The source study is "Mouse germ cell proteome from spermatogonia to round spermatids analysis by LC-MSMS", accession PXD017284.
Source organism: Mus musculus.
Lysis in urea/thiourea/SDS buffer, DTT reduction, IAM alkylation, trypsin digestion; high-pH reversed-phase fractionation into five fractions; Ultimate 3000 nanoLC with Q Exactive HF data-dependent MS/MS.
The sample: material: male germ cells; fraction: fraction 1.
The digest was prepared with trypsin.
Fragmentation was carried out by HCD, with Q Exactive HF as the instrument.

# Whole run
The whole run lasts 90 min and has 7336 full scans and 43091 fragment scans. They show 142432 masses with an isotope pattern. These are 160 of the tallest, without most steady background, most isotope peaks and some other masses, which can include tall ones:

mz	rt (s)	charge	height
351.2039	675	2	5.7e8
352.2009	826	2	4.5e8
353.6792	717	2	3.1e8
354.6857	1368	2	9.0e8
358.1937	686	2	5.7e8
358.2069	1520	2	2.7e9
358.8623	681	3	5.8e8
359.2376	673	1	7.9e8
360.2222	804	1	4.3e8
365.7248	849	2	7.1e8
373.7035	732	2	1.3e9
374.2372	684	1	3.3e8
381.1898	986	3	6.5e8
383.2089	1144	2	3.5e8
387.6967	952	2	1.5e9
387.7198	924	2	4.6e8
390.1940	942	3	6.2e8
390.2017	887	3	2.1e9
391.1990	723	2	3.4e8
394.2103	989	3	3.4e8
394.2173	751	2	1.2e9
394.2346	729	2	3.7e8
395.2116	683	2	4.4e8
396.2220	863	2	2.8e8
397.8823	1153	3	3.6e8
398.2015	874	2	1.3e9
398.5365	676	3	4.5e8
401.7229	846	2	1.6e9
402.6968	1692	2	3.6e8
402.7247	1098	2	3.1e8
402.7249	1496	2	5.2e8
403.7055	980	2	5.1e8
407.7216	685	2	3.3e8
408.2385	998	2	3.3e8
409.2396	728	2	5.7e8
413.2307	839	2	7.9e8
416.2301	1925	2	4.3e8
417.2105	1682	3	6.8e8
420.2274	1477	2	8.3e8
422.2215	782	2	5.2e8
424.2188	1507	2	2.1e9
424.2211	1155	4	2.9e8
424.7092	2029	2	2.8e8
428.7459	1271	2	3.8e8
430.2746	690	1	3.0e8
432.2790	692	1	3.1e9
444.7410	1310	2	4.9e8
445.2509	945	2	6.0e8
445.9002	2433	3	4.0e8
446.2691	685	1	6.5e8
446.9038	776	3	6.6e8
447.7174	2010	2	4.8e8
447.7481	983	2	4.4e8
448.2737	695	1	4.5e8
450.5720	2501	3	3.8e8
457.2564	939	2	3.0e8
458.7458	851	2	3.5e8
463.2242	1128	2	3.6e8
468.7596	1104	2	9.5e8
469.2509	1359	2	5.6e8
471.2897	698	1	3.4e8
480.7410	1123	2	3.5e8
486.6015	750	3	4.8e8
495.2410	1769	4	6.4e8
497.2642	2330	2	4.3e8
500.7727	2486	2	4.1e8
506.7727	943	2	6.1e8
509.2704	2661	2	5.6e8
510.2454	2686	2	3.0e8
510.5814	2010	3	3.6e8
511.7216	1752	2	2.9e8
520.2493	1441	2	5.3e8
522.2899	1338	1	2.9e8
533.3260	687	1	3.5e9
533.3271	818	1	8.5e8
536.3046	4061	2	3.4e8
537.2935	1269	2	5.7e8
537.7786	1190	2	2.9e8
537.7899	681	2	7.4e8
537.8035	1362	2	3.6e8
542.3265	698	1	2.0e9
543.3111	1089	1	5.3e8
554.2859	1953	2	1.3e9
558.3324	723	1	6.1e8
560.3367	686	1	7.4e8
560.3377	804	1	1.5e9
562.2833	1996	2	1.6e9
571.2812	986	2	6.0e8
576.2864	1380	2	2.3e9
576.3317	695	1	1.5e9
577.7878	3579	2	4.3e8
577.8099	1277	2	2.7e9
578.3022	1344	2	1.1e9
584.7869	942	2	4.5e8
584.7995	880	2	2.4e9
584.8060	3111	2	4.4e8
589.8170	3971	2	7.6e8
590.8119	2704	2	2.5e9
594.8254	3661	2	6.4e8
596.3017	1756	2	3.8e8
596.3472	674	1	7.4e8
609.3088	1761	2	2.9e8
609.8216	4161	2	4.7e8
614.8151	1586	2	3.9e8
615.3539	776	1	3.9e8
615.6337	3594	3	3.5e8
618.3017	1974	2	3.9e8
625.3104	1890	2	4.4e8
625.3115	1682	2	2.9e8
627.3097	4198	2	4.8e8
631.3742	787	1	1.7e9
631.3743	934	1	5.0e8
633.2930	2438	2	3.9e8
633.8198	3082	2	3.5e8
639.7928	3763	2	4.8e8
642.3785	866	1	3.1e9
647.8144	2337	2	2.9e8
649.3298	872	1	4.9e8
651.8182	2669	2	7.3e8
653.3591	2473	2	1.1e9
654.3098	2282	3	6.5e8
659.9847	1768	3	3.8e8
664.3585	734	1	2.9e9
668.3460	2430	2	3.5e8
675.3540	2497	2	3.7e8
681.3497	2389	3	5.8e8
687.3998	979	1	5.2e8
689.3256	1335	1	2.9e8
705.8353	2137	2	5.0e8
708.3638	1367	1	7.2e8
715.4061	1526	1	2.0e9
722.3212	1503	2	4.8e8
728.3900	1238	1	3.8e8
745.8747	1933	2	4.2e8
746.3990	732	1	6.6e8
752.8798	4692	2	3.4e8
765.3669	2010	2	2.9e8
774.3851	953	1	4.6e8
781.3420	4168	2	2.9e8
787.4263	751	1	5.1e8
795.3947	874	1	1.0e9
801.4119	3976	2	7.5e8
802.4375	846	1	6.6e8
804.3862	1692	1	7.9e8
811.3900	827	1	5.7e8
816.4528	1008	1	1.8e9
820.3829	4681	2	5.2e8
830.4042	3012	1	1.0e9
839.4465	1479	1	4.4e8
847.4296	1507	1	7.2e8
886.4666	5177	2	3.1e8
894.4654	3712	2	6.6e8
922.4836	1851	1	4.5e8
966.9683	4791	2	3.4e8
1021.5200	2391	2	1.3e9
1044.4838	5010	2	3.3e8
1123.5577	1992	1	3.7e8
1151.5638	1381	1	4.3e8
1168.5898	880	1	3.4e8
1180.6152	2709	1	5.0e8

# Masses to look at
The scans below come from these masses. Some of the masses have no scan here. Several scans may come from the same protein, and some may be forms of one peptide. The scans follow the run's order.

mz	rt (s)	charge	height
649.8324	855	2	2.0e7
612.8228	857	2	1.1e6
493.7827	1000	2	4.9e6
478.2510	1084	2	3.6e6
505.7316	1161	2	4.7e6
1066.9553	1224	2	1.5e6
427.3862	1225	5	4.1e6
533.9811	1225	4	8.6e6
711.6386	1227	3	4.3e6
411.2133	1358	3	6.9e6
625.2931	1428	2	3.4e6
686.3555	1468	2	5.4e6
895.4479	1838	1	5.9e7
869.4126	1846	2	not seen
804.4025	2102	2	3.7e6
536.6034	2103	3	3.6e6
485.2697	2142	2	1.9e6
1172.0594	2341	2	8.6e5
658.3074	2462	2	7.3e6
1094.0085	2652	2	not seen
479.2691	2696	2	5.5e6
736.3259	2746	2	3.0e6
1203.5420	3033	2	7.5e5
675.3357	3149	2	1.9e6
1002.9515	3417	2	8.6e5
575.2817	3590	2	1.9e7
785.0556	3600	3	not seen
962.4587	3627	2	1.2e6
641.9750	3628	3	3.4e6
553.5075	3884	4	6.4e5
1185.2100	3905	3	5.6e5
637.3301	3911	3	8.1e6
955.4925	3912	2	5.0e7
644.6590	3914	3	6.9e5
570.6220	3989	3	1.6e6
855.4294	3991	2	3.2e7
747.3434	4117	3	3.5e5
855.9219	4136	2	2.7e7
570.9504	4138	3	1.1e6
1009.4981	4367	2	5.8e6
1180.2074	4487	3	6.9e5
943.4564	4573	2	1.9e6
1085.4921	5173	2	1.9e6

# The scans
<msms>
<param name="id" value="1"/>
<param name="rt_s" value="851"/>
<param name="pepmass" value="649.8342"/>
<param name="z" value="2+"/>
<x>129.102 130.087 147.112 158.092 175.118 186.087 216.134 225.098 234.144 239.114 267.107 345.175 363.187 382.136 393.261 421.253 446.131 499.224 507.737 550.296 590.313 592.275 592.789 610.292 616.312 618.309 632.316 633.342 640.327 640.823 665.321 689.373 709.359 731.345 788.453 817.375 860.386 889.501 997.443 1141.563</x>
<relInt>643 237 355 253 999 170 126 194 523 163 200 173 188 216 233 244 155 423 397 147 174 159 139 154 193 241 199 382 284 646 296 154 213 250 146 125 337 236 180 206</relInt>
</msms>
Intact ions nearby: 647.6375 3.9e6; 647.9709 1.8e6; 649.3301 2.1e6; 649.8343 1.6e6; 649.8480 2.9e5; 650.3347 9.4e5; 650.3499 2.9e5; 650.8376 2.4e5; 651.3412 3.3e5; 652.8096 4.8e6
Ions assigned:
y1 +K: 147.112
y2 +S: 234.144
y3 +E: 363.187
y5 +VQ: 590.313
y7 +VV: 788.453
y8 +T: 889.501
b2 +NA: 186.087
b6: 610.292
b7 +V: 709.359
y1-H2O: 129.102
y1-NH3: 130.087
y2-H2O: 216.134
y3-H2O: 345.175
a2: 158.092
Candidates, best first:
1. NASHTVVVQESK | 99%

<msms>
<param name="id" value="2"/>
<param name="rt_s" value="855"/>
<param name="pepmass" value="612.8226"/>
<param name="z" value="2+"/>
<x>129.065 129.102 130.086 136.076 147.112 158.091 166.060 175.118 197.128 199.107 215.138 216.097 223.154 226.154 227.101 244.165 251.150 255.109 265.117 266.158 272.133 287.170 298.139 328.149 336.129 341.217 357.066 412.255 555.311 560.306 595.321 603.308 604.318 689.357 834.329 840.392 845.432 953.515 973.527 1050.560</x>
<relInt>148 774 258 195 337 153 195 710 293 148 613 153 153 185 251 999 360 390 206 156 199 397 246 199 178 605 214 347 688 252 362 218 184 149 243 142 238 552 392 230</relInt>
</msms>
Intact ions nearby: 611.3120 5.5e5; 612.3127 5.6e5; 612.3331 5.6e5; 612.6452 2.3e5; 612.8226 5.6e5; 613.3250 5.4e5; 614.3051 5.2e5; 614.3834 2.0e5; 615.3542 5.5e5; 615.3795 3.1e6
Ions assigned:
y1 +R: 175.118
y8: 953.515
y9++ +R: 555.311
b2 +DR: 272.133
b7: 840.392
y1-NH3: 158.091
b2-NH3: 255.109
Candidates, best first:
1. DRPSQQQPLR | 90%

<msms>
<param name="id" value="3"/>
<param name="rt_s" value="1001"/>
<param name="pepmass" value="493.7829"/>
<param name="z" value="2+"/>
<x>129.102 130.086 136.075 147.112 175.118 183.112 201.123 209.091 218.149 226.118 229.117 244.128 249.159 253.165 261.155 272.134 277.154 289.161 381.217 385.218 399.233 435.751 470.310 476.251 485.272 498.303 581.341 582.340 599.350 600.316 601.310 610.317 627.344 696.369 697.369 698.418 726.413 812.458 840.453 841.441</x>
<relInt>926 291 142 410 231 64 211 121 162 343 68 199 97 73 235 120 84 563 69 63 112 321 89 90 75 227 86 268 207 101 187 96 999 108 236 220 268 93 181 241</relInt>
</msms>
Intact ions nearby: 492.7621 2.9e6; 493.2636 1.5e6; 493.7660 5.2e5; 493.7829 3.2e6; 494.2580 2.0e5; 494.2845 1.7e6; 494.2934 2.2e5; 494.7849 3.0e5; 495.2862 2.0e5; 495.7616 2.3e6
Ions assigned:
y1 +K: 147.112
y2 +N: 261.155
b3 +REI: 399.233
b4 +V: 498.303
b5 +E: 627.344
b6 +V: 726.413
b7 +N: 840.453
y1-H2O: 129.102
y1-NH3: 130.086
y2-NH3: 244.128
b5-NH3: 610.317
a4: 470.310
a5: 599.350
a6: 698.418
a7: 812.458
parent-NH3++: 485.272
Candidates, best first:
1. REIVEVNK | 99%

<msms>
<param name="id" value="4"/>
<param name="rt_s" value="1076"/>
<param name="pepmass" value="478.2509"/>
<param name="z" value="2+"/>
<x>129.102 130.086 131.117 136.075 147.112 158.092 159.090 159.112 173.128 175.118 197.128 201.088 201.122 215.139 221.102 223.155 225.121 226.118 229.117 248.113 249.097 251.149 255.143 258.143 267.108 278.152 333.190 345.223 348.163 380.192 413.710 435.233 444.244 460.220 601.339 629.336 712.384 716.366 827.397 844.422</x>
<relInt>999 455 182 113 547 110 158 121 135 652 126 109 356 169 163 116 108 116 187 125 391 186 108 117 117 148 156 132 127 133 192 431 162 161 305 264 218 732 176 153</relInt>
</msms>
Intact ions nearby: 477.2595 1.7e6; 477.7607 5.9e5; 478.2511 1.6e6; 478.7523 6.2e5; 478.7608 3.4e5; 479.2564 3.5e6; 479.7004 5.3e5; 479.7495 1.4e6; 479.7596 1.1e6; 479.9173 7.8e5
Ions assigned:
y1 +K: 147.112
y2 +W: 333.190
y5 +EHL: 712.384
y1-H2O: 129.102
y1-NH3: 130.086
b2-H2O: 226.118
immonium W: 159.090
Candidates, best first:
1. DKEHLWK | 45%
2. QHVFPAEK | 15%
3. KDHELWK | 15%
4. anything else | 25%
More than one sequence is compatible with the scan.

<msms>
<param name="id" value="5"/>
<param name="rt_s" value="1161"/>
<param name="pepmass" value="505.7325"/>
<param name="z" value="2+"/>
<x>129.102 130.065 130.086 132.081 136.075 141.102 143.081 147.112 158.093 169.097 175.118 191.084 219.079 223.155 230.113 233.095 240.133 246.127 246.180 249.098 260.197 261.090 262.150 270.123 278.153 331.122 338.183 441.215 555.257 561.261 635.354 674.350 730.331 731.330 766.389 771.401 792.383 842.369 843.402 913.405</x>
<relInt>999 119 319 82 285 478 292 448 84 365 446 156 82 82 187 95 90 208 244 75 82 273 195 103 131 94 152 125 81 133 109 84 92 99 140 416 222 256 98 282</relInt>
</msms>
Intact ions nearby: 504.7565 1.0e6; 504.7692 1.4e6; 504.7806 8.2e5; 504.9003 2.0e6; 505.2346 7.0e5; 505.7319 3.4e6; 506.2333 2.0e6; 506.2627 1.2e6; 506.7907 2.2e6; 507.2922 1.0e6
Ions assigned:
y1 +K: 147.112
y2 +M: 278.153
y3 +Y: 441.215
y4 +N: 555.257
y7 +ASE: 842.369
y8 +A: 913.405
b2 +PA: 169.097
b3 +A: 240.133
y1-H2O: 129.102
y1-NH3: 130.086
a2: 141.102
int(AAS): 230.113
int(SEN): 331.122
immonium Y: 136.075
Candidates, best first:
1. PAASENYMK | 99%

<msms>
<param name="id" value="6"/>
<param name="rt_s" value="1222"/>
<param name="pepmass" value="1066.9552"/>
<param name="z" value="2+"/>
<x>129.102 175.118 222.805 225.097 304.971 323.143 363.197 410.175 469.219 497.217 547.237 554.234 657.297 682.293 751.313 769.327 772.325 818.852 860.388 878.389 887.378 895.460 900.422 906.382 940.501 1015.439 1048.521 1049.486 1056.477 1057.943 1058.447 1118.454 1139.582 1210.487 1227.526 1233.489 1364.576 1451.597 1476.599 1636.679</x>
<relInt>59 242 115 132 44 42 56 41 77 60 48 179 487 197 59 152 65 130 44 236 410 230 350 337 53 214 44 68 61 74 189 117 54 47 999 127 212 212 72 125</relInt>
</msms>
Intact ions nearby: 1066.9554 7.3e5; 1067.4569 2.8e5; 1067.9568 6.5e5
Ions assigned:
y1 +R: 175.118
y3 +ST: 363.197
y5 +MY: 657.297
y6 +D: 772.325
y7 +K: 900.422
y8 +D: 1015.439
y10 +PD: 1227.526
y11 +H: 1364.576
y12 +S: 1451.597
y14 +GQ: 1636.679
y14++: 818.852
y15++ +H: 887.378
b4: 497.217
b5 +G: 554.234
b6 +Q: 682.293
b7 +S: 769.327
b8 +H: 906.382
b10 +PD: 1118.454
b11 +D: 1233.489
b13 +KD: 1476.599
y10-NH3: 1210.487
y15-H2O++: 878.389
b7-H2O: 751.313
a4: 469.219
parent-H2O++: 1057.943
parent-NH3++: 1058.447
int(SH): 225.097
int(HGQ): 323.143
int(HGQS): 410.175
Candidates, best first:
1. LMDHGQSHPDDKDMYSTR | 99%

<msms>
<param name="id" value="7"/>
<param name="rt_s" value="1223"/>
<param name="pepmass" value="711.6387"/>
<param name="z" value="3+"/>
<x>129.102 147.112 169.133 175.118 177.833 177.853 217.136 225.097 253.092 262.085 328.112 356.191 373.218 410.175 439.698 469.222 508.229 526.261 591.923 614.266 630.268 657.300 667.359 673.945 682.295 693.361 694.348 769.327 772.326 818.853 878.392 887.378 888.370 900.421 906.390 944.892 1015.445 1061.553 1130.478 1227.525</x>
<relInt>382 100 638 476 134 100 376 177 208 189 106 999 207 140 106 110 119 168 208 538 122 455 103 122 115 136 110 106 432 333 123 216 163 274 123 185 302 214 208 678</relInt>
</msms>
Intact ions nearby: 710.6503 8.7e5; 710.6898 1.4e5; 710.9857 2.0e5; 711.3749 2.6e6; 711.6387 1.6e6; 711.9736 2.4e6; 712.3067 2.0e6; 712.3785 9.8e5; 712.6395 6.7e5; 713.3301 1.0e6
Same neutral mass as scan 6, at another charge and at about the same time. Shared peaks include scan 6's y1, y5, y6, y7, y8, y10, y14++ and y15++.
Ions assigned:
y1 +R: 175.118
y4 +YST: 526.261
y5 +M: 657.300
y6 +D: 772.326
y7 +K: 900.421
y8 +D: 1015.445
y8++: 508.229
y9 +D: 1130.478
y10 +P: 1227.525
y10++: 614.266
y14++: 818.853
y15++ +H: 887.378
y15+++: 591.923
y16++ +D: 944.892
y16+++: 630.268
y17+++ +M: 673.945
b6: 682.295
b7 +S: 769.327
b8 +H: 906.390
b8-H2O: 888.370
a2: 217.136
a8: 878.392
int(SH): 225.097
int(DH): 253.092
int(PDD): 328.112
int(HGQS): 410.175
Candidates, best first:
1. LMDHGQSHPDDKDMYSTR | 99%

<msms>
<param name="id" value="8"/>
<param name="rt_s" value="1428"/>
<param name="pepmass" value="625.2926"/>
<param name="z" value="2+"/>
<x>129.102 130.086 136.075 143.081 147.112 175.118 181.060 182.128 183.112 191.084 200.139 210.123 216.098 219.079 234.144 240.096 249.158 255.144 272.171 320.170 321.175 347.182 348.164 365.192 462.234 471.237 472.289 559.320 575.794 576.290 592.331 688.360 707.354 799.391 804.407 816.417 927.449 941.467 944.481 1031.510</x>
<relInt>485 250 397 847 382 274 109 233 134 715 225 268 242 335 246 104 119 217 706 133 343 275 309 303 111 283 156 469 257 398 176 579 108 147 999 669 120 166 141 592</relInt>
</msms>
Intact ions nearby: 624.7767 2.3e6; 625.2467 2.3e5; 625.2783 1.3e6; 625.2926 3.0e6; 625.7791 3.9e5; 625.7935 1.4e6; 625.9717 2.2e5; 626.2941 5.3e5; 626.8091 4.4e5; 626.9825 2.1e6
Ions assigned:
y1 +R: 175.118
y2 +P: 272.171
y4 +SI: 472.289
y5 +S: 559.320
y6 +E: 688.360
y7 +Q: 816.417
y8 +Q: 944.481
y9 +S: 1031.510
b2 +SM: 219.079
y2-NH3: 255.144
y7-NH3: 799.391
y8-NH3: 927.449
a2: 191.084
Candidates, best first:
1. SMSQQESSIPR | 99%

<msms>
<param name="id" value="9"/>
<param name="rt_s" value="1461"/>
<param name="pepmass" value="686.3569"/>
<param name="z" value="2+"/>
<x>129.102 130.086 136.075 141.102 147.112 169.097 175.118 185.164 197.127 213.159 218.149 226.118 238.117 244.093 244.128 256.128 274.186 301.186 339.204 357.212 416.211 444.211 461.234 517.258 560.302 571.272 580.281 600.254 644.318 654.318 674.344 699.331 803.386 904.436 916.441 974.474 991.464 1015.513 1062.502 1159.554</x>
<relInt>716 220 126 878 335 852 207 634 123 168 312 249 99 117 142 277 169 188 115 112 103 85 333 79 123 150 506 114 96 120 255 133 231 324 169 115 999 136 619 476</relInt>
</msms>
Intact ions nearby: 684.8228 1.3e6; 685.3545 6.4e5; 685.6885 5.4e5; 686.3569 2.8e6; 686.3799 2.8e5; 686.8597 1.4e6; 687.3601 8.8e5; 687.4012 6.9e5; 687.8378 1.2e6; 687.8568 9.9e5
Ions assigned:
y1 +K: 147.112
y2 +A: 218.149
y4 +NE: 461.234
y5 +V: 560.302
y6 +N: 674.344
y7 +E: 803.386
y8 +T: 904.436
y9 +S: 991.464
y10 +A: 1062.502
y11 +P: 1159.554
y11++: 580.281
b2 +LV: 213.159
y1-H2O: 129.102
y1-NH3: 130.086
y4-NH3: 444.211
y11-H2O++: 571.272
a2: 185.164
int(PA-CO): 141.102
int(PA): 169.097
int(VP): 197.127
int(PAS-H2O): 238.117
int(EN): 244.093
int(PAS): 256.128
Candidates, best first:
1. LVPASTENVNEAK | 99%

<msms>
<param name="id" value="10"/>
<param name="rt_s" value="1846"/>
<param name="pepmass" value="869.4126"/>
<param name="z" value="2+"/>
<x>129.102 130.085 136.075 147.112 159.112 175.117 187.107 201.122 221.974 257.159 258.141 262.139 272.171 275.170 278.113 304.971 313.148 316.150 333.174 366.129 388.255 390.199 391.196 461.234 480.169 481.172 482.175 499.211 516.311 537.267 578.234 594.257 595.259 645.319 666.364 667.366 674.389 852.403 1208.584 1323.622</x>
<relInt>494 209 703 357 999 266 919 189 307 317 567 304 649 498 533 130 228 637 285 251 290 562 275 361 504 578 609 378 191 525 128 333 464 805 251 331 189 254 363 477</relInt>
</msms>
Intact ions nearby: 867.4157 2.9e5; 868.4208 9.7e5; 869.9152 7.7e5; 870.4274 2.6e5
Ions assigned:
y1 +K: 147.112
y5: 516.311
y7 +AS: 674.389
y12: 1208.584
y13 +D: 1323.622
b2 +SV: 187.107
b3 +E: 316.150
y1-H2O: 129.102
y1-NH3: 130.085
a2: 159.112
int(ASGP): 313.148
Candidates, best first:
1. SVEVDGSNFEASGPSKK | 90%

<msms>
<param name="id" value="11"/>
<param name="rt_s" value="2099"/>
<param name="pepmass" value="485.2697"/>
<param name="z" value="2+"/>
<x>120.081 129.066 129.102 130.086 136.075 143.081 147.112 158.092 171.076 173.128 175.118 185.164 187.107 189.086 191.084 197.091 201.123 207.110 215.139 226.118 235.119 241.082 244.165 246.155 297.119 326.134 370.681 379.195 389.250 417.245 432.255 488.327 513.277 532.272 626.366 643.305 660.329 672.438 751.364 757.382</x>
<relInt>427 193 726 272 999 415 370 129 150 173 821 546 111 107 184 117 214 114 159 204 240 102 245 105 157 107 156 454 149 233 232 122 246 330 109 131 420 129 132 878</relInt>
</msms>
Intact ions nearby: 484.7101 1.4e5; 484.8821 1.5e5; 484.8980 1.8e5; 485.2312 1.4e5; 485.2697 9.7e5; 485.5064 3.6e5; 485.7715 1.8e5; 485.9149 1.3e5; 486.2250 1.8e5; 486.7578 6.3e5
Ions assigned:
y1 +R: 175.118
y3 +LE: 417.245
y4 +D: 532.272
y5 +Q: 660.329
y6 +P: 757.382
y6++: 379.195
y1-NH3: 158.092
y5-NH3: 643.305
y6-NH3++: 370.681
a2: 185.164
Candidates, best first:
1. VLPQDLER | 99%

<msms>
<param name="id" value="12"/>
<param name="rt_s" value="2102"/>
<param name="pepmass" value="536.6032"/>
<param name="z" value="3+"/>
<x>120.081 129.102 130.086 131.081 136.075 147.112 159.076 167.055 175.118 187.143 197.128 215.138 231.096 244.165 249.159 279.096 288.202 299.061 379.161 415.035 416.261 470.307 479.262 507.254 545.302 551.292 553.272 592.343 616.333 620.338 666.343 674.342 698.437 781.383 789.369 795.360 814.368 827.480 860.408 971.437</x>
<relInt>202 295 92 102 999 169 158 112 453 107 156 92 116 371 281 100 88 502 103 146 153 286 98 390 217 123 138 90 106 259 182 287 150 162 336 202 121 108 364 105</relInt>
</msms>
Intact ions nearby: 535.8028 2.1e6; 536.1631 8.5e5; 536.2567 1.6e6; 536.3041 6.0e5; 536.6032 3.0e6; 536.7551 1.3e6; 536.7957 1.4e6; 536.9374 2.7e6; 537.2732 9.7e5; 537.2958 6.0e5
Ions assigned:
y1 +R: 175.118
y2 +L: 288.202
y3 +Q: 416.261
y4 +E: 545.302
y5 +E: 674.342
y6 +D: 789.369
y7 +A: 860.408
b5: 507.254
b6 +I: 620.338
y8-NH3: 971.437
a5: 479.262
a6: 592.343
int(SGYA): 379.161
immonium Y: 136.075
Candidates, best first:
1. KSGYAIQADEEQLR | 99%

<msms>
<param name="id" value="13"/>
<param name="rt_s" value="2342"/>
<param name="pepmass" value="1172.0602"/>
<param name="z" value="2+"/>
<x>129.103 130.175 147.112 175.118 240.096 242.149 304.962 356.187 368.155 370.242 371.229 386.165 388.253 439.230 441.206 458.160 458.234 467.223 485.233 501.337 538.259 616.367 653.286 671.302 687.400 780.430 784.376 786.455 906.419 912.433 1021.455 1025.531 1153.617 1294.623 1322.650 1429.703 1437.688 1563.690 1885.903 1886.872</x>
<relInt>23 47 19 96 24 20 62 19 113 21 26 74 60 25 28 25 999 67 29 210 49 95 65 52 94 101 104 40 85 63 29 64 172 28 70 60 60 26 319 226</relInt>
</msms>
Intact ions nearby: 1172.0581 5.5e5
Ions assigned:
y1 +R: 175.118
y4 +PGE: 458.234
y8: 906.419
y9 +D: 1021.455
y15: 1563.690
b7: 780.430
b13: 1322.650
b14 +D: 1437.688
b18: 1885.903
y4-NH3: 441.206
Candidates, best first:
1. RKPSVPDTASPADDSFVDPGER | 60%
2. anything else | 40%

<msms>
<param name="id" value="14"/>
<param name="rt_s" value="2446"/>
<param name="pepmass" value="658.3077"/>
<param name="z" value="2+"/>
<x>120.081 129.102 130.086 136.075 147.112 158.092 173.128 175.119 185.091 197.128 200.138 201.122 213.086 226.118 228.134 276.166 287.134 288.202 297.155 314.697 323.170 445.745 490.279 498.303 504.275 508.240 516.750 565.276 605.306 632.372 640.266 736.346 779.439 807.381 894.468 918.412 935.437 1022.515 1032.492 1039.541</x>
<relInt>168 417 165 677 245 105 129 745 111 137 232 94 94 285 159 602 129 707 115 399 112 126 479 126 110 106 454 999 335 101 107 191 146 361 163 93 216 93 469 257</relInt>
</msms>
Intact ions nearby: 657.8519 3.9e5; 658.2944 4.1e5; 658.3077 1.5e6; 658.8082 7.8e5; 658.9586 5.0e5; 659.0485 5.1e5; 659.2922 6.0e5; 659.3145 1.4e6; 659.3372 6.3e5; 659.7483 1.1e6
Ions assigned:
y1 +R: 175.119
y4 +ALM: 490.279
y5 +N[Deamidated]: 605.306
y6 +M: 736.346
y7 +A: 807.381
y8 +Q: 935.437
y9 +P: 1032.492
y9++: 516.750
y10++ +P: 565.276
y1-NH3: 158.092
y8-NH3: 918.412
y9-NH3++: 508.240
int(DP-CO): 185.091
int(DP): 213.086
int(PQ): 226.118
int(PQA): 297.155
int(PPQ): 323.170
Candidates, best first:
1. ADPPQAMN[Deamidated]ALMR | 99%

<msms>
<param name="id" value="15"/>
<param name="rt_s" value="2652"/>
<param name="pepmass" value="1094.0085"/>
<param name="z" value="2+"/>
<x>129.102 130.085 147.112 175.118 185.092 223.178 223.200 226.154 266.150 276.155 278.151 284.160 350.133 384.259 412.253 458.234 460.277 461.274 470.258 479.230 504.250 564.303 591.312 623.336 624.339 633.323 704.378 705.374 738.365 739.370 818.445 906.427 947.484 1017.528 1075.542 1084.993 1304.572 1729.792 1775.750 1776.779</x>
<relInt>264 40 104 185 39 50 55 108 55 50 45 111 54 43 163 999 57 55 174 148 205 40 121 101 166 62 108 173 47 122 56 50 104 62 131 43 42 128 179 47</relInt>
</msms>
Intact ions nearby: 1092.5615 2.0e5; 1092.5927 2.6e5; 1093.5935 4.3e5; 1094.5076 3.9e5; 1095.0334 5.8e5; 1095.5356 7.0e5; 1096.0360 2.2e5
Ions assigned:
y1 +R: 175.118
y4 +PGE: 458.234
y8: 906.427
y12: 1304.572
b2 +KP: 226.154
b4 +SV: 412.253
b6 +PD: 624.339
b17: 1729.792
a4: 384.259
int(PS): 185.092
int(PSV-H2O): 266.150
int(PSV): 284.160
int(DSF): 350.133
Candidates, best first:
1. KPSVPDTASPADDSFVDPGER | 90%

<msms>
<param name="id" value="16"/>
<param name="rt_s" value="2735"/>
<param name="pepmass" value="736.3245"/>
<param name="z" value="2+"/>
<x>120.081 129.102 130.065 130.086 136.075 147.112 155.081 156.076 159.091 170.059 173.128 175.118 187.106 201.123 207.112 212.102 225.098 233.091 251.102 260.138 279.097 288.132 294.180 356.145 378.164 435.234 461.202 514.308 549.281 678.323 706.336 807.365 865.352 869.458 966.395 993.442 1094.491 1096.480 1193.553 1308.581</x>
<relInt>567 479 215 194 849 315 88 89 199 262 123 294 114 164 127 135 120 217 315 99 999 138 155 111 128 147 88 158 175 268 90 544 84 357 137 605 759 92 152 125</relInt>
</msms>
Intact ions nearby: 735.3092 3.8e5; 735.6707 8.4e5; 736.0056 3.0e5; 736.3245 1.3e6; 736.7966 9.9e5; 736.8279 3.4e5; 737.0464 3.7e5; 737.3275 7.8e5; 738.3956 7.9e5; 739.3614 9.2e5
Ions assigned:
y1 +K: 147.112
y4 +MRD: 549.281
y5 +E: 678.323
y6 +E: 807.365
y7 +W: 993.442
y8 +T: 1094.491
y9 +V: 1193.553
y10 +D: 1308.581
b2 +YD: 279.097
b3 +V: 378.164
y1-H2O: 129.102
y1-NH3: 130.086
b4-H2O: 461.202
a2: 251.102
int(VT-CO): 173.128
int(VT): 201.123
int(TW-CO): 260.138
int(TW): 288.132
immonium Y: 136.075
immonium W: 159.091
Candidates, best first:
1. YDVTWEEMRDK | 99%

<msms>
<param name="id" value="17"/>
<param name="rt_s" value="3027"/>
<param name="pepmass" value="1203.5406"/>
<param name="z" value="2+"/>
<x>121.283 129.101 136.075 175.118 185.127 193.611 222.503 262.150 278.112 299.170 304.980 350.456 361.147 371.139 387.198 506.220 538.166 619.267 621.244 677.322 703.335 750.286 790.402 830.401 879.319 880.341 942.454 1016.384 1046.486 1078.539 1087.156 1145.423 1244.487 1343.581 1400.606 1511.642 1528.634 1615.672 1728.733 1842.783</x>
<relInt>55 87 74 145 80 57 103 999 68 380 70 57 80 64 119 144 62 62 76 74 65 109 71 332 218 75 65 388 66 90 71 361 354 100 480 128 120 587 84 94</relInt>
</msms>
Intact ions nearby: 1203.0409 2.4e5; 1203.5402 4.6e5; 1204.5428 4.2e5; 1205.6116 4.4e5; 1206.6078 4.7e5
Ions assigned:
y1 +R: 175.118
y2 +S: 262.150
y4 +ED: 506.220
y5 +D: 621.244
y6 +E: 750.286
y7 +E: 879.319
y8 +H: 1016.384
y9 +E: 1145.423
y10 +V: 1244.487
y11 +V: 1343.581
y12 +G: 1400.606
y13 +Q: 1528.634
y14 +S: 1615.672
y15 +L: 1728.733
y16 +N: 1842.783
b2 +LA: 185.127
b3 +N: 299.170
b6 +YTN: 677.322
b7 +L: 790.402
int(NY): 278.112
immonium Y: 136.075
Candidates, best first:
1. LANYTNLSQGVVEHEEDEDSR via the M+1 peak | 99%

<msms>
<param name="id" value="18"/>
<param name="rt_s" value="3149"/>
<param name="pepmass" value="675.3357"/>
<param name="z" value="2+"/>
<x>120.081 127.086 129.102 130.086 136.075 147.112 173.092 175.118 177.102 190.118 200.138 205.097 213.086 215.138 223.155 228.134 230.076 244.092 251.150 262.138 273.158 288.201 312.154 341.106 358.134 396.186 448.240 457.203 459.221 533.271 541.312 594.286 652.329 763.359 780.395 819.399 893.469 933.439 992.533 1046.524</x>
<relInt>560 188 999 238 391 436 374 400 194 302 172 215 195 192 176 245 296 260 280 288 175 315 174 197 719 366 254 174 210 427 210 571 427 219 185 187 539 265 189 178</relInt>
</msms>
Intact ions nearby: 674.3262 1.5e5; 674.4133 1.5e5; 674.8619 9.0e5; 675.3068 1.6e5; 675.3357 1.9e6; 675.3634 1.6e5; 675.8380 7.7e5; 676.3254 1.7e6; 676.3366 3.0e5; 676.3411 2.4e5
Ions assigned:
y1 +K: 147.112
y2 +D: 262.138
y4 +SV: 448.240
y6 +GF: 652.329
y8 +LQ: 893.469
y9 +V: 992.533
b2 +ND: 230.076
b3 +Q: 358.134
b4 +V: 457.203
y1-H2O: 129.102
y1-NH3: 130.086
y7-NH3: 763.359
b3-NH3: 341.106
immonium F: 120.081
Candidates, best first:
1. NDQVLQGFSVDK | 99%

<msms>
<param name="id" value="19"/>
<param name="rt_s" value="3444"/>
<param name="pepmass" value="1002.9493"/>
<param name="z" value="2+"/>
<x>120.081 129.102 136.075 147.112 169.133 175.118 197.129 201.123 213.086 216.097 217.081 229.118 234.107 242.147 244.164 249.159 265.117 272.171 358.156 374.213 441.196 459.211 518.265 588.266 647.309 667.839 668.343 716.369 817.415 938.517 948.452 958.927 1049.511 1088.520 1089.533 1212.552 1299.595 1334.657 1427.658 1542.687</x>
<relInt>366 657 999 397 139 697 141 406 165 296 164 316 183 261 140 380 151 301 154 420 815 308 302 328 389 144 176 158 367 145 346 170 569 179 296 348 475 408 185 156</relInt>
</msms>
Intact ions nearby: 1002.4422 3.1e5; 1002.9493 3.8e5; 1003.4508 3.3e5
Ions assigned:
y1 +R: 175.118
y5: 518.265
y6 +E: 647.309
y8 +AV: 817.415
y9 +M: 948.452
y10 +T: 1049.511
y11 +Y: 1212.552
y12 +S: 1299.595
y13 +Q: 1427.658
y14 +D: 1542.687
a2: 249.159
int(LD-CO): 201.123
int(QS): 216.097
int(LD): 229.118
int(YT): 265.117
immonium Y: 136.075
Candidates, best first:
1. YLDADQSYTMAVEAGQSR | 99%

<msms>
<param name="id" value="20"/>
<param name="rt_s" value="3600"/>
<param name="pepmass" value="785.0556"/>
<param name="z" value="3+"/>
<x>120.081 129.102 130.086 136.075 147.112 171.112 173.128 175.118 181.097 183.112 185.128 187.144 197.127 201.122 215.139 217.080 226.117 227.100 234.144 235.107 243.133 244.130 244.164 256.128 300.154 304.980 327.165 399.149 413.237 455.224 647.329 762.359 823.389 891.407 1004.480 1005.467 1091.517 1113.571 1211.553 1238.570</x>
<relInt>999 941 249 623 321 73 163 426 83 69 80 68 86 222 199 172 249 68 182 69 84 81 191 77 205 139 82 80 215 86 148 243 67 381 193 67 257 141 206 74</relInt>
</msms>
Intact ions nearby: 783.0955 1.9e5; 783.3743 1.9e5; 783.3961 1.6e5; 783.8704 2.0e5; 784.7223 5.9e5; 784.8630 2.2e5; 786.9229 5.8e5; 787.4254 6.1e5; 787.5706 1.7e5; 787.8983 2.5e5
Ions assigned:
y1 +K: 147.112
y2 +S: 234.144
y6: 647.329
y7 +D: 762.359
y8 +E: 891.407
y9 +L: 1004.480
y10 +S: 1091.517
y11 +F: 1238.570
b2++ +KK: 129.102
b10: 1113.571
y1-NH3: 130.086
int(SL-CO): 173.128
int(SL-H2O): 183.112
int(TL-CO): 187.144
int(TL-H2O): 197.127
int(SL): 201.122
int(TL): 215.139
int(ES): 217.080
int(EP): 227.100
int(FS): 235.107
int(LE): 243.133
immonium F: 120.081
Candidates, best first:
1. KKEPTLESEAFSLEDGNELSK via the M+2 peak | 90%

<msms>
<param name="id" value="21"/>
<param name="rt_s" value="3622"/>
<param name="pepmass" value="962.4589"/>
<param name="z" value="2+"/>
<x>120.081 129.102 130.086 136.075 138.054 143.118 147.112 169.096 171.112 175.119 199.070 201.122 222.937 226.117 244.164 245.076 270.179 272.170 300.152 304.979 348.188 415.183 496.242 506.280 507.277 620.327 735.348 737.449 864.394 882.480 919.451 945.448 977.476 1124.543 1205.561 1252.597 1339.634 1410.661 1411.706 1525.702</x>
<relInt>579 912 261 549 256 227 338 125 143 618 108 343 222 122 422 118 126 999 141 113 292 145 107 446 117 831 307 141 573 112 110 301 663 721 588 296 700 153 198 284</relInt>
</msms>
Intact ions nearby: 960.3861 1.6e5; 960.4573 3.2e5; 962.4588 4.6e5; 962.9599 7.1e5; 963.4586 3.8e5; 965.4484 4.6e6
Ions assigned:
y1 +R: 175.119
y2 +P: 272.170
y4 +PH: 506.280
y5 +N: 620.327
y6 +D: 735.348
y7 +E: 864.394
y8 +I: 977.476
y9 +F: 1124.543
y10 +Q: 1252.597
y11 +S: 1339.634
y12 +A: 1410.661
y13 +D: 1525.702
b3 +VGI: 270.179
b5-H2O: 496.242
a2: 129.102
int(GI-CO): 143.118
int(GI): 171.112
int(ED): 245.076
int(GIE): 300.152
int(GIED): 415.183
immonium F: 120.081
Candidates, best first:
1. VGIEDASQFIEDNPHPR | 99%

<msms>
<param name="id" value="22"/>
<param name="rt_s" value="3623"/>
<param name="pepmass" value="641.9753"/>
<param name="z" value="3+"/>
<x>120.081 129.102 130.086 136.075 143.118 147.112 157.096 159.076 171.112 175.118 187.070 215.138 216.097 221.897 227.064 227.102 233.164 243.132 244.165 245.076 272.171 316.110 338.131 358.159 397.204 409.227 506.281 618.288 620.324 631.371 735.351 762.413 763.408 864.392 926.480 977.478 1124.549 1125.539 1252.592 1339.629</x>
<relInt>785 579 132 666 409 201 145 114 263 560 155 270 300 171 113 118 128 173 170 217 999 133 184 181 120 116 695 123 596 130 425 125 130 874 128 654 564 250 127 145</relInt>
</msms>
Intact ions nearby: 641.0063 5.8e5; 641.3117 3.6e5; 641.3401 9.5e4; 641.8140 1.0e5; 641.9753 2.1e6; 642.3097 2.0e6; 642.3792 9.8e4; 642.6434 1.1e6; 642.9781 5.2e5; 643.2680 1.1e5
The same neutral mass as scan 21, in a different charge state and at about the same time. Recurring here: that scan's y4, y5, y6, y7, y8, y9, y10 and y11.
Ions assigned:
y1 +R: 175.118
y2 +P: 272.171
y3 +H: 409.227
y4 +P: 506.281
y5 +N: 620.324
y6 +D: 735.351
y7 +E: 864.392
y8 +I: 977.478
y9 +F: 1124.549
y10 +Q: 1252.592
y11 +S: 1339.629
b2 +VG: 157.096
y10-NH3++: 618.288
a2: 129.102
int(GI-CO): 143.118
int(AS): 159.076
int(GI): 171.112
int(DA): 187.070
int(IE-CO): 215.138
int(SQ): 216.097
int(ED-H2O): 227.064
int(IE): 243.132
int(ED): 245.076
int(EDA): 316.110
int(IED): 358.159
immonium F: 120.081
Candidates, best first:
1. VGIEDASQFIEDNPHPR | 99%

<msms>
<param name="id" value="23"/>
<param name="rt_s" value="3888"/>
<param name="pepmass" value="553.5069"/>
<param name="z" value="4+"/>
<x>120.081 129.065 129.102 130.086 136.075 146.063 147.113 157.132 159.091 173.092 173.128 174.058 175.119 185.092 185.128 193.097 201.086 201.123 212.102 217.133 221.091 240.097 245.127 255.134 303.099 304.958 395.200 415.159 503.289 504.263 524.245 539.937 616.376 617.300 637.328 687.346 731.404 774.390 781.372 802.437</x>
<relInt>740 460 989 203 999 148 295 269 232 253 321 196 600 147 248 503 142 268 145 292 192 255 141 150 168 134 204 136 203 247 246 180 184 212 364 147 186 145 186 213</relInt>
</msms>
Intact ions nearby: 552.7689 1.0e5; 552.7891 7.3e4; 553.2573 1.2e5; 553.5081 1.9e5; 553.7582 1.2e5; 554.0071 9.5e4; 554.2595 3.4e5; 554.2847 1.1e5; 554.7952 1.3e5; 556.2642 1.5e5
Ions assigned:
y1 +R: 175.119
y3 +GY: 395.200
y4 +E: 524.245
y5 +L: 637.328
y6 +H: 774.390
y11++: 687.346
y13+++ +PF: 539.937
b2-H2O: 240.097
immonium F: 120.081
immonium Y: 136.075
Candidates, best first:
1. EQGYDPFKEDLNHLEGYR via the M+1 peak | 90%

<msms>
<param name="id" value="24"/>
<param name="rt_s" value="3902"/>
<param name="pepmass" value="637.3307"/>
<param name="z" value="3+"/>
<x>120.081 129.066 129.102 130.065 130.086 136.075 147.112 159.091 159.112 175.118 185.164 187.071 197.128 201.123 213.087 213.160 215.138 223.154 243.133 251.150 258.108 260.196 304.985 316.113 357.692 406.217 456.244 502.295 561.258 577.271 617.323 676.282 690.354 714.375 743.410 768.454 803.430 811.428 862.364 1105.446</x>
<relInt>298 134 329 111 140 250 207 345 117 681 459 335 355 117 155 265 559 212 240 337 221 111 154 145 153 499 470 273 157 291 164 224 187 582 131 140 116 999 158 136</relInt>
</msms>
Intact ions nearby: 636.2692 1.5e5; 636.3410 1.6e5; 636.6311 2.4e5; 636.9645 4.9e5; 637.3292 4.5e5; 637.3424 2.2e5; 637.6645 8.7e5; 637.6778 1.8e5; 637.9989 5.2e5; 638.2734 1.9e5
Ions assigned:
y1 +R: 175.118
y4 +VLD: 502.295
y5 +D: 617.323
y6 +P: 714.375
y6++: 357.692
y7 +P: 811.428
y7++: 406.217
b2 +VL: 213.160
a2: 185.164
int(AGE): 258.108
Candidates, best first:
1. VLAGETLSVNDPPDVLDR | 90%

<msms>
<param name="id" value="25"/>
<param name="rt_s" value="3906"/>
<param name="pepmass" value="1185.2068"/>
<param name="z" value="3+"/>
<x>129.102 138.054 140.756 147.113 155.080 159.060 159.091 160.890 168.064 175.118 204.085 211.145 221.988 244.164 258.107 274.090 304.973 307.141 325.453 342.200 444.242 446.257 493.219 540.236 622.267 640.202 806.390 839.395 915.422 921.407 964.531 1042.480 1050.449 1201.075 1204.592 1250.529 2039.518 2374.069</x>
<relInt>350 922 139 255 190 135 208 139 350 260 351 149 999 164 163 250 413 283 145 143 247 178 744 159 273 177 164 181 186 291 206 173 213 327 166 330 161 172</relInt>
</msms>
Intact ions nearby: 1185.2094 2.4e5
Ions assigned:
y1 +K: 147.113
y2 +C[Carbamidomethyl]: 307.141
y3 +W: 493.219
y4 +E: 622.267
y6 +AL: 806.390
y7 +D: 921.407
y8 +E: 1050.449
y10 +AE: 1250.529
b6++: 342.200
y1-H2O: 129.102
int(GEA): 258.107
immonium W: 159.091
Candidates, best first:
1. VLNAERPLAGAAGGEEAAGGGGGGPGEAEEDALEWC[Carbamidomethyl]K via the M+1 peak | 65%
2. VLN[Deamidated]AERPLAGAAGGEEAAGGGGGGPGEAEEDALEWC[Carbamidomethyl]K | 25%
The extra dalton could be deamidation or an isotope peak.

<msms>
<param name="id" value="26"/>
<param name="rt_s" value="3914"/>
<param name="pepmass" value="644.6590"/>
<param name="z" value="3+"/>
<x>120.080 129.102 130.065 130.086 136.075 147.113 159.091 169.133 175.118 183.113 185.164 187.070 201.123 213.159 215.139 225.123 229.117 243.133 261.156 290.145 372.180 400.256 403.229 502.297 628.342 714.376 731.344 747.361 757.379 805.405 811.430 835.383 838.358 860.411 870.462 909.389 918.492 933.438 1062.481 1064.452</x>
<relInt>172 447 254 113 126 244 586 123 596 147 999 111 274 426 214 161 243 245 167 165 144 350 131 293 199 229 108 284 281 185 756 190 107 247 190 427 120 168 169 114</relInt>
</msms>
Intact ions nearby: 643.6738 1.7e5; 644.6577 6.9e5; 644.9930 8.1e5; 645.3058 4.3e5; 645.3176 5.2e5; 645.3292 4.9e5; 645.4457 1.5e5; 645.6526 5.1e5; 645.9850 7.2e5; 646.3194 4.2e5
Ions assigned:
y1 +R: 175.118
y2 +D: 290.145
y3 +L: 403.229
y4 +V: 502.297
y6 +PD: 714.376
y7 +P: 811.430
y9 +ND[Cation:Na]: 1062.481
y16++: 860.411
b2 +VL: 213.159
a2: 185.164
Candidates, best first:
1. VLAGETLSVNDPPDVLDR and a sodium ion in place of a proton (+21.982 Da), position not fixed by the fragments | 40%
2. anything else | 60%

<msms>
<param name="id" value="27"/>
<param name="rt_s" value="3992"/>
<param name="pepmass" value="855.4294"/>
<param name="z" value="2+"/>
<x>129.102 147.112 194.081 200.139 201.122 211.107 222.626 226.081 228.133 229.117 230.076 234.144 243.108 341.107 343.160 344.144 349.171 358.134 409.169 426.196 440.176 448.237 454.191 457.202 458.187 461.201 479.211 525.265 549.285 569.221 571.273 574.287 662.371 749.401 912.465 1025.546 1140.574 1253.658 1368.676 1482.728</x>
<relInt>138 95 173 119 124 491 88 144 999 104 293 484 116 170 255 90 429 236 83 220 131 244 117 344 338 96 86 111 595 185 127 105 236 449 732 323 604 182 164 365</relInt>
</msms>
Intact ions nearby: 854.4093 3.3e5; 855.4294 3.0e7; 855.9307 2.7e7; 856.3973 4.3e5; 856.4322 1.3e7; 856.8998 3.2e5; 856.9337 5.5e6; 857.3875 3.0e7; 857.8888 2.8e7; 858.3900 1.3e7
Ions assigned:
y1 +K: 147.112
y2 +S: 234.144
y3 +D: 349.171
y4 +V: 448.237
y5 +T: 549.285
y6 +L: 662.371
y7 +S: 749.401
y8 +Y: 912.465
y9 +I: 1025.546
y10 +D: 1140.574
y11 +I: 1253.658
y12 +D: 1368.676
y13 +N: 1482.728
b2 +VQ: 228.133
b4 +ND: 457.202
y1-H2O: 129.102
b2-NH3: 211.107
b4-NH3: 440.176
a2: 200.139
int(SL): 201.122
int(DI): 229.117
int(ND): 230.076
int(QN): 243.108
int(NDI): 343.160
int(DID): 344.144
int(QND): 358.134
int(NDID): 458.187
int(DIYS): 479.211
Candidates, best first:
1. VQNDIDIYSLTVDSK | 99%

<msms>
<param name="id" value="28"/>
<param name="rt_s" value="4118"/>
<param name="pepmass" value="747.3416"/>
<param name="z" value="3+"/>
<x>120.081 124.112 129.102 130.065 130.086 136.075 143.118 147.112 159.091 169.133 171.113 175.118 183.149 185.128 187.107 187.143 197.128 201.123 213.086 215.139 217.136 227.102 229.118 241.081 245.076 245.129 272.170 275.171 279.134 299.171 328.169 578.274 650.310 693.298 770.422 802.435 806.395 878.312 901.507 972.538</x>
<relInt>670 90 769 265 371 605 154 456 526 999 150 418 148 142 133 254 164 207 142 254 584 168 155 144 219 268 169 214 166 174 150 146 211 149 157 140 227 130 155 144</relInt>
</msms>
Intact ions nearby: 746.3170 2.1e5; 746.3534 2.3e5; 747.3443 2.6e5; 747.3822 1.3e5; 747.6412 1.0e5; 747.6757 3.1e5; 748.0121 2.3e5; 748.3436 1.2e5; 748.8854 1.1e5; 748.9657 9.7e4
Ions assigned: no assignments
Candidates, best first: unknown

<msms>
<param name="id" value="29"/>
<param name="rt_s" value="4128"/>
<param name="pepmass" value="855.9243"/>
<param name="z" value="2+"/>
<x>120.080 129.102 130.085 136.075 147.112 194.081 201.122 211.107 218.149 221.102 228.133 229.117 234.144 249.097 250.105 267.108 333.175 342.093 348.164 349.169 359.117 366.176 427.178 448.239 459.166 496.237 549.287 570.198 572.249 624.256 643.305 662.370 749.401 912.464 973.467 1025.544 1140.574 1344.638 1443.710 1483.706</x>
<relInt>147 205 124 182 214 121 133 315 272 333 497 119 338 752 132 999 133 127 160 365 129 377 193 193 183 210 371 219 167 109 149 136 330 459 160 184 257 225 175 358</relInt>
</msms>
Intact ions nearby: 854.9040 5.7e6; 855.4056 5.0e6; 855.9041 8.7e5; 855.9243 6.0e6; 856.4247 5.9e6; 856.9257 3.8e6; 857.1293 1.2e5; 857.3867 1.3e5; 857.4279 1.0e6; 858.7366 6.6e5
Relative to scan 27, the neutral mass is about 0.99 Da heavier. The peaks in common include that scan's y3, y4, y5, y6, y7, y8, y9 and y10. Moved by the same mass: scan 27's y13 to 1483.706.
Ions assigned:
y1 +K: 147.112
y2 +S: 234.144
y3 +D: 349.169
y4 +V: 448.239
y5 +T: 549.287
y6 +L: 662.370
y7 +S: 749.401
y8 +Y: 912.464
y9 +I: 1025.544
y10 +D: 1140.574
y13 +N[Deamidated]DI: 1483.706
b2 +VQ: 228.133
y1-H2O: 129.102
y1-NH3: 130.085
b2-NH3: 211.107
int(SL): 201.122
int(DI): 229.117
int(QN[Deamidated]D): 359.117
immonium Y: 136.075
Candidates, best first:
1. VQN[Deamidated]DIDIYSLTVDSK | 95%

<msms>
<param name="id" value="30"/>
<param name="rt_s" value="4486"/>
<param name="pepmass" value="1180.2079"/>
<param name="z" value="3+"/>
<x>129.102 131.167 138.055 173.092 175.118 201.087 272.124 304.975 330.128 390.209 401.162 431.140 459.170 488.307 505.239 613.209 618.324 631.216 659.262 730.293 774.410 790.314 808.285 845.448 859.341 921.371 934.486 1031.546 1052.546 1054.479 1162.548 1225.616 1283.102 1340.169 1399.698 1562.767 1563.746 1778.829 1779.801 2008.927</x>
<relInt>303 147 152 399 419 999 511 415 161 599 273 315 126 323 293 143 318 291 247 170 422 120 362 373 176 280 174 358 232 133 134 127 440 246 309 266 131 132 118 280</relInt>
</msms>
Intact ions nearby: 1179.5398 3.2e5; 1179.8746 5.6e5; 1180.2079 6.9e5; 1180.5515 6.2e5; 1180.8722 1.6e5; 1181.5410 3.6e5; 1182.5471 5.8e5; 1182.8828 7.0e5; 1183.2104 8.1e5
Ions assigned:
y1 +R: 175.118
y3 +QS: 390.209
y4 +D: 505.239
y5 +L: 618.324
y7 +GV: 774.410
y8 +A: 845.448
y10 +SV: 1031.546
y12 +GH: 1225.616
y14 +SS: 1399.698
y15 +Y: 1562.767
y17 +SE: 1778.829
y19 +TE: 2008.927
y20++ +V: 1054.479
y25++: 1283.102
b2 +AE: 201.087
b3 +A: 272.124
b4 +E: 401.162
b6 +DD: 631.216
b7 +V: 730.293
b8 +E: 859.341
b6-H2O: 613.209
a2: 173.092
int(EAE): 330.128
int(AEDD): 431.140
int(EDDV): 459.170
Candidates, best first:
1. AEAEDDVEIGGTEIVTESEYSSGHSVAGVLDQSR via the M+2 peak | 99%

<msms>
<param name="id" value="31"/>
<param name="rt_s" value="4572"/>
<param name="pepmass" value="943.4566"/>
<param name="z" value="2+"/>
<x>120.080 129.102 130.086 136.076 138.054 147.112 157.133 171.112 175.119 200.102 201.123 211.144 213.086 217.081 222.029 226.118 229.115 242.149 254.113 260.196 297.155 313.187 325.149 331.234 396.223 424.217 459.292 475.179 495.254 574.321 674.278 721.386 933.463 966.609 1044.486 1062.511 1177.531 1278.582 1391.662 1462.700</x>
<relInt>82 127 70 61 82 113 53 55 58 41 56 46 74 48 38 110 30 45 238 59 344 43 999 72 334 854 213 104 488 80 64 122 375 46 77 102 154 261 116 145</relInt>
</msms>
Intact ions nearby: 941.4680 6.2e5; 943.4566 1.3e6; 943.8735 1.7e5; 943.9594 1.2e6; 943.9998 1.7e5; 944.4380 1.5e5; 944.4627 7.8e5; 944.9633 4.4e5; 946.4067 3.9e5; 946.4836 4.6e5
Ions assigned:
y1 +K: 147.112
y2 +L: 260.196
y3 +A: 331.234
y5 +GA: 459.292
y6 +D: 574.321
y7 +F: 721.386
y9 +PD: 933.463
y10 +E: 1062.511
y11 +D: 1177.531
y12 +T: 1278.582
y13 +L: 1391.662
y14 +A: 1462.700
b3 +[Gln->pyro-Glu]-QAA: 254.113
b4 +A: 325.149
b5 +V: 424.217
b6 +A: 495.254
y1-H2O: 129.102
y1-NH3: 130.086
a3: 226.118
a4: 297.155
a5: 396.223
int(AV): 171.112
int(GAA): 200.102
int(PD): 213.086
int(TD): 217.081
int(AAV): 242.149
int(AAAV): 313.187
int(PDFD): 475.179
immonium F: 120.080
Candidates, best first:
1. [Gln->pyro-Glu]-QAAAVALTDEPDFDGAALK | 99%

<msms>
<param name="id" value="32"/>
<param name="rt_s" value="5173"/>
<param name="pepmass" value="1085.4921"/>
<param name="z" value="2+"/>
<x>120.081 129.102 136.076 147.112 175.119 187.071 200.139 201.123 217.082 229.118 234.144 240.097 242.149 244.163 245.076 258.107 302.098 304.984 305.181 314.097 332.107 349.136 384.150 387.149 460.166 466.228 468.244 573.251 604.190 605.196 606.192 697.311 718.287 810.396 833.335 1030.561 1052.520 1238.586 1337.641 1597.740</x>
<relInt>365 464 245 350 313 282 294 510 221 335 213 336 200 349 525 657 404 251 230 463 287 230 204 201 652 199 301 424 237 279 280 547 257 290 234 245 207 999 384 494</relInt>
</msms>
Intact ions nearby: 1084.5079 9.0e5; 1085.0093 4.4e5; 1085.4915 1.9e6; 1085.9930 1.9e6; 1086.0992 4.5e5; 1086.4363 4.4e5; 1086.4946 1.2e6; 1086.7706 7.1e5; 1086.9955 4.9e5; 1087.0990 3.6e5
Ions assigned:
y1 +K: 147.112
y2 +S: 234.144
y3 +A: 305.181
y4 +Y: 468.244
y6 +ND: 697.311
y7 +I: 810.396
y9 +EL: 1052.520
y11 +GE: 1238.586
y12 +V: 1337.641
y14 +ME: 1597.740
b3 +N[Deamidated]SE: 332.107
b4 +Q: 460.166
b5 +I: 573.251
b7 +ME: 833.335
y1-H2O: 129.102
b3-H2O: 314.097
int(GE): 187.071
int(EV-CO): 201.123
int(SE): 217.082
int(EV): 229.118
int(EQ-H2O): 240.097
int(QI): 242.149
int(EQ): 258.107
immonium Y: 136.076
Candidates, best first:
1. N[Deamidated]SEQIMEVGEELINDYASK | 98%

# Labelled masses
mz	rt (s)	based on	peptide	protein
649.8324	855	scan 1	NASHTVVVQESK	Clspn
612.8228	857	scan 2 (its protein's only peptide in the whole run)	DRPSQQQPLR	Csnk1g1 (rests on one peptide)
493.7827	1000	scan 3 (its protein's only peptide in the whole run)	REIVEVNK	Med30 (rests on one peptide)
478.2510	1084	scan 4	DKEHLWK (only a guess)	-
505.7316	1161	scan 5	PAASENYMK	Gtf2f2
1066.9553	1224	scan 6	LMDHGQSHPDDKDMYSTR	Apool
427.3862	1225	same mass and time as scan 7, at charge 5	LMDHGQSHPDDKDMYSTR	Apool
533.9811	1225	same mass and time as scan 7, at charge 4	LMDHGQSHPDDKDMYSTR	Apool
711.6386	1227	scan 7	LMDHGQSHPDDKDMYSTR	Apool
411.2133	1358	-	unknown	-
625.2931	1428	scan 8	SMSQQESSIPR	Clspn
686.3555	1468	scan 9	LVPASTENVNEAK	ITIH4 of Bos taurus, a contaminant
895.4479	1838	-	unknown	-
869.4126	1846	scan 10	SVEVDGSNFEASGPSKK	Ilf3
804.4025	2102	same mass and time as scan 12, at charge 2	KSGYAIQADEEQLR	Nup54
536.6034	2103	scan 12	KSGYAIQADEEQLR	Nup54
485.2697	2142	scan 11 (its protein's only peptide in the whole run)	VLPQDLER	Surf6 (rests on one peptide)
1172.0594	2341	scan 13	RKPSVPDTASPADDSFVDPGER (uncertain)	Nck1, if the peptide is right
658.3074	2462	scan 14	ADPPQAMN[Deamidated]ALMR	Ilf3
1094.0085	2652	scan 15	KPSVPDTASPADDSFVDPGER	Nck1
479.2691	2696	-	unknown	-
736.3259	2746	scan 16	YDVTWEEMRDK	Emc2
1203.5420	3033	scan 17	LANYTNLSQGVVEHEEDEDSR via the M+1 peak	Slc12a7
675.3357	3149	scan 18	NDQVLQGFSVDK	Ubr3
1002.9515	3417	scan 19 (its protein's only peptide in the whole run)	YLDADQSYTMAVEAGQSR	Rmc1 (rests on one peptide)
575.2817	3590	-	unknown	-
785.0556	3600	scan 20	KKEPTLESEAFSLEDGNELSK via the M+2 peak	Clspn
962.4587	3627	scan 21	VGIEDASQFIEDNPHPR	Wdr35
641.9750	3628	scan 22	VGIEDASQFIEDNPHPR	Wdr35
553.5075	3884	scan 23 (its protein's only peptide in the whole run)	EQGYDPFKEDLNHLEGYR via the M+1 peak	Nudt15 (rests on one peptide)
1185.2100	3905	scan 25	VLNAERPLAGAAGGEEAAGGGGGGPGEAEEDALEWC[Carbamidomethyl]K via the M+1 peak (uncertain)	Ubr3
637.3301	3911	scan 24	VLAGETLSVNDPPDVLDR	Ilf3
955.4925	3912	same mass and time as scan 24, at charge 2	VLAGETLSVNDPPDVLDR	Ilf3
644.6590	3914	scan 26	VLAGETLSVNDPPDVLDR with a sodium ion in place of a proton (+21.982 Da); the site is not settled (only a guess)	Ilf3, if the peptide is right
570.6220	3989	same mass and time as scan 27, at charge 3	VQNDIDIYSLTVDSK	ITIH4 of Bos taurus, a contaminant
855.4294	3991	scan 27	VQNDIDIYSLTVDSK	ITIH4 of Bos taurus, a contaminant
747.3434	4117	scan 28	unknown	-
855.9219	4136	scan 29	VQN[Deamidated]DIDIYSLTVDSK	ITIH4 of Bos taurus, a contaminant
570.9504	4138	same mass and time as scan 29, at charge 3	VQN[Deamidated]DIDIYSLTVDSK	ITIH4 of Bos taurus, a contaminant
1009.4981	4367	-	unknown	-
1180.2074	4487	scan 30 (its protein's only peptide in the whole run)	AEAEDDVEIGGTEIVTESEYSSGHSVAGVLDQSR via the M+2 peak	Znf711 (rests on one peptide)
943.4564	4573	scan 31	[Gln->pyro-Glu]-QAAAVALTDEPDFDGAALK	Utp3
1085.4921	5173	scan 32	N[Deamidated]SEQIMEVGEELINDYASK	Emc2

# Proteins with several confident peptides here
- Scans 1, 8 and 20: 3 peptides of Claspin (Clspn, Q80YR7). These scans cover residues 244-264, 422-432 and 1197-1208 of its 1315 residues.
- Scans 9, 27 and 29: 2 peptides of Inter-alpha-trypsin inhibitor heavy chain H4 (ITIH4, Q3T052, Bos taurus), a common contaminant. These scans cover residues 30-44 and 327-339 of its 916 residues.
- Scans 10, 14 and 24: 3 peptides of Interleukin enhancer-binding factor 3 (Ilf3, Q9Z1X4). These scans cover residues 183-200, 397-408 and 435-451 of its 898 residues. Scan 26 may belong here too.
- Scans 16 and 32: 2 peptides of ER membrane protein complex subunit 2 (Emc2, Q9CRD2). These scans cover residues 8-18 and 29-47 of its 297 residues.
- Scans 18 and 25: 2 peptides of E3 ubiquitin-protein ligase UBR3 (Ubr3, Q5U430). These scans cover residues 59-95 and 1344-1355 of its 1889 residues.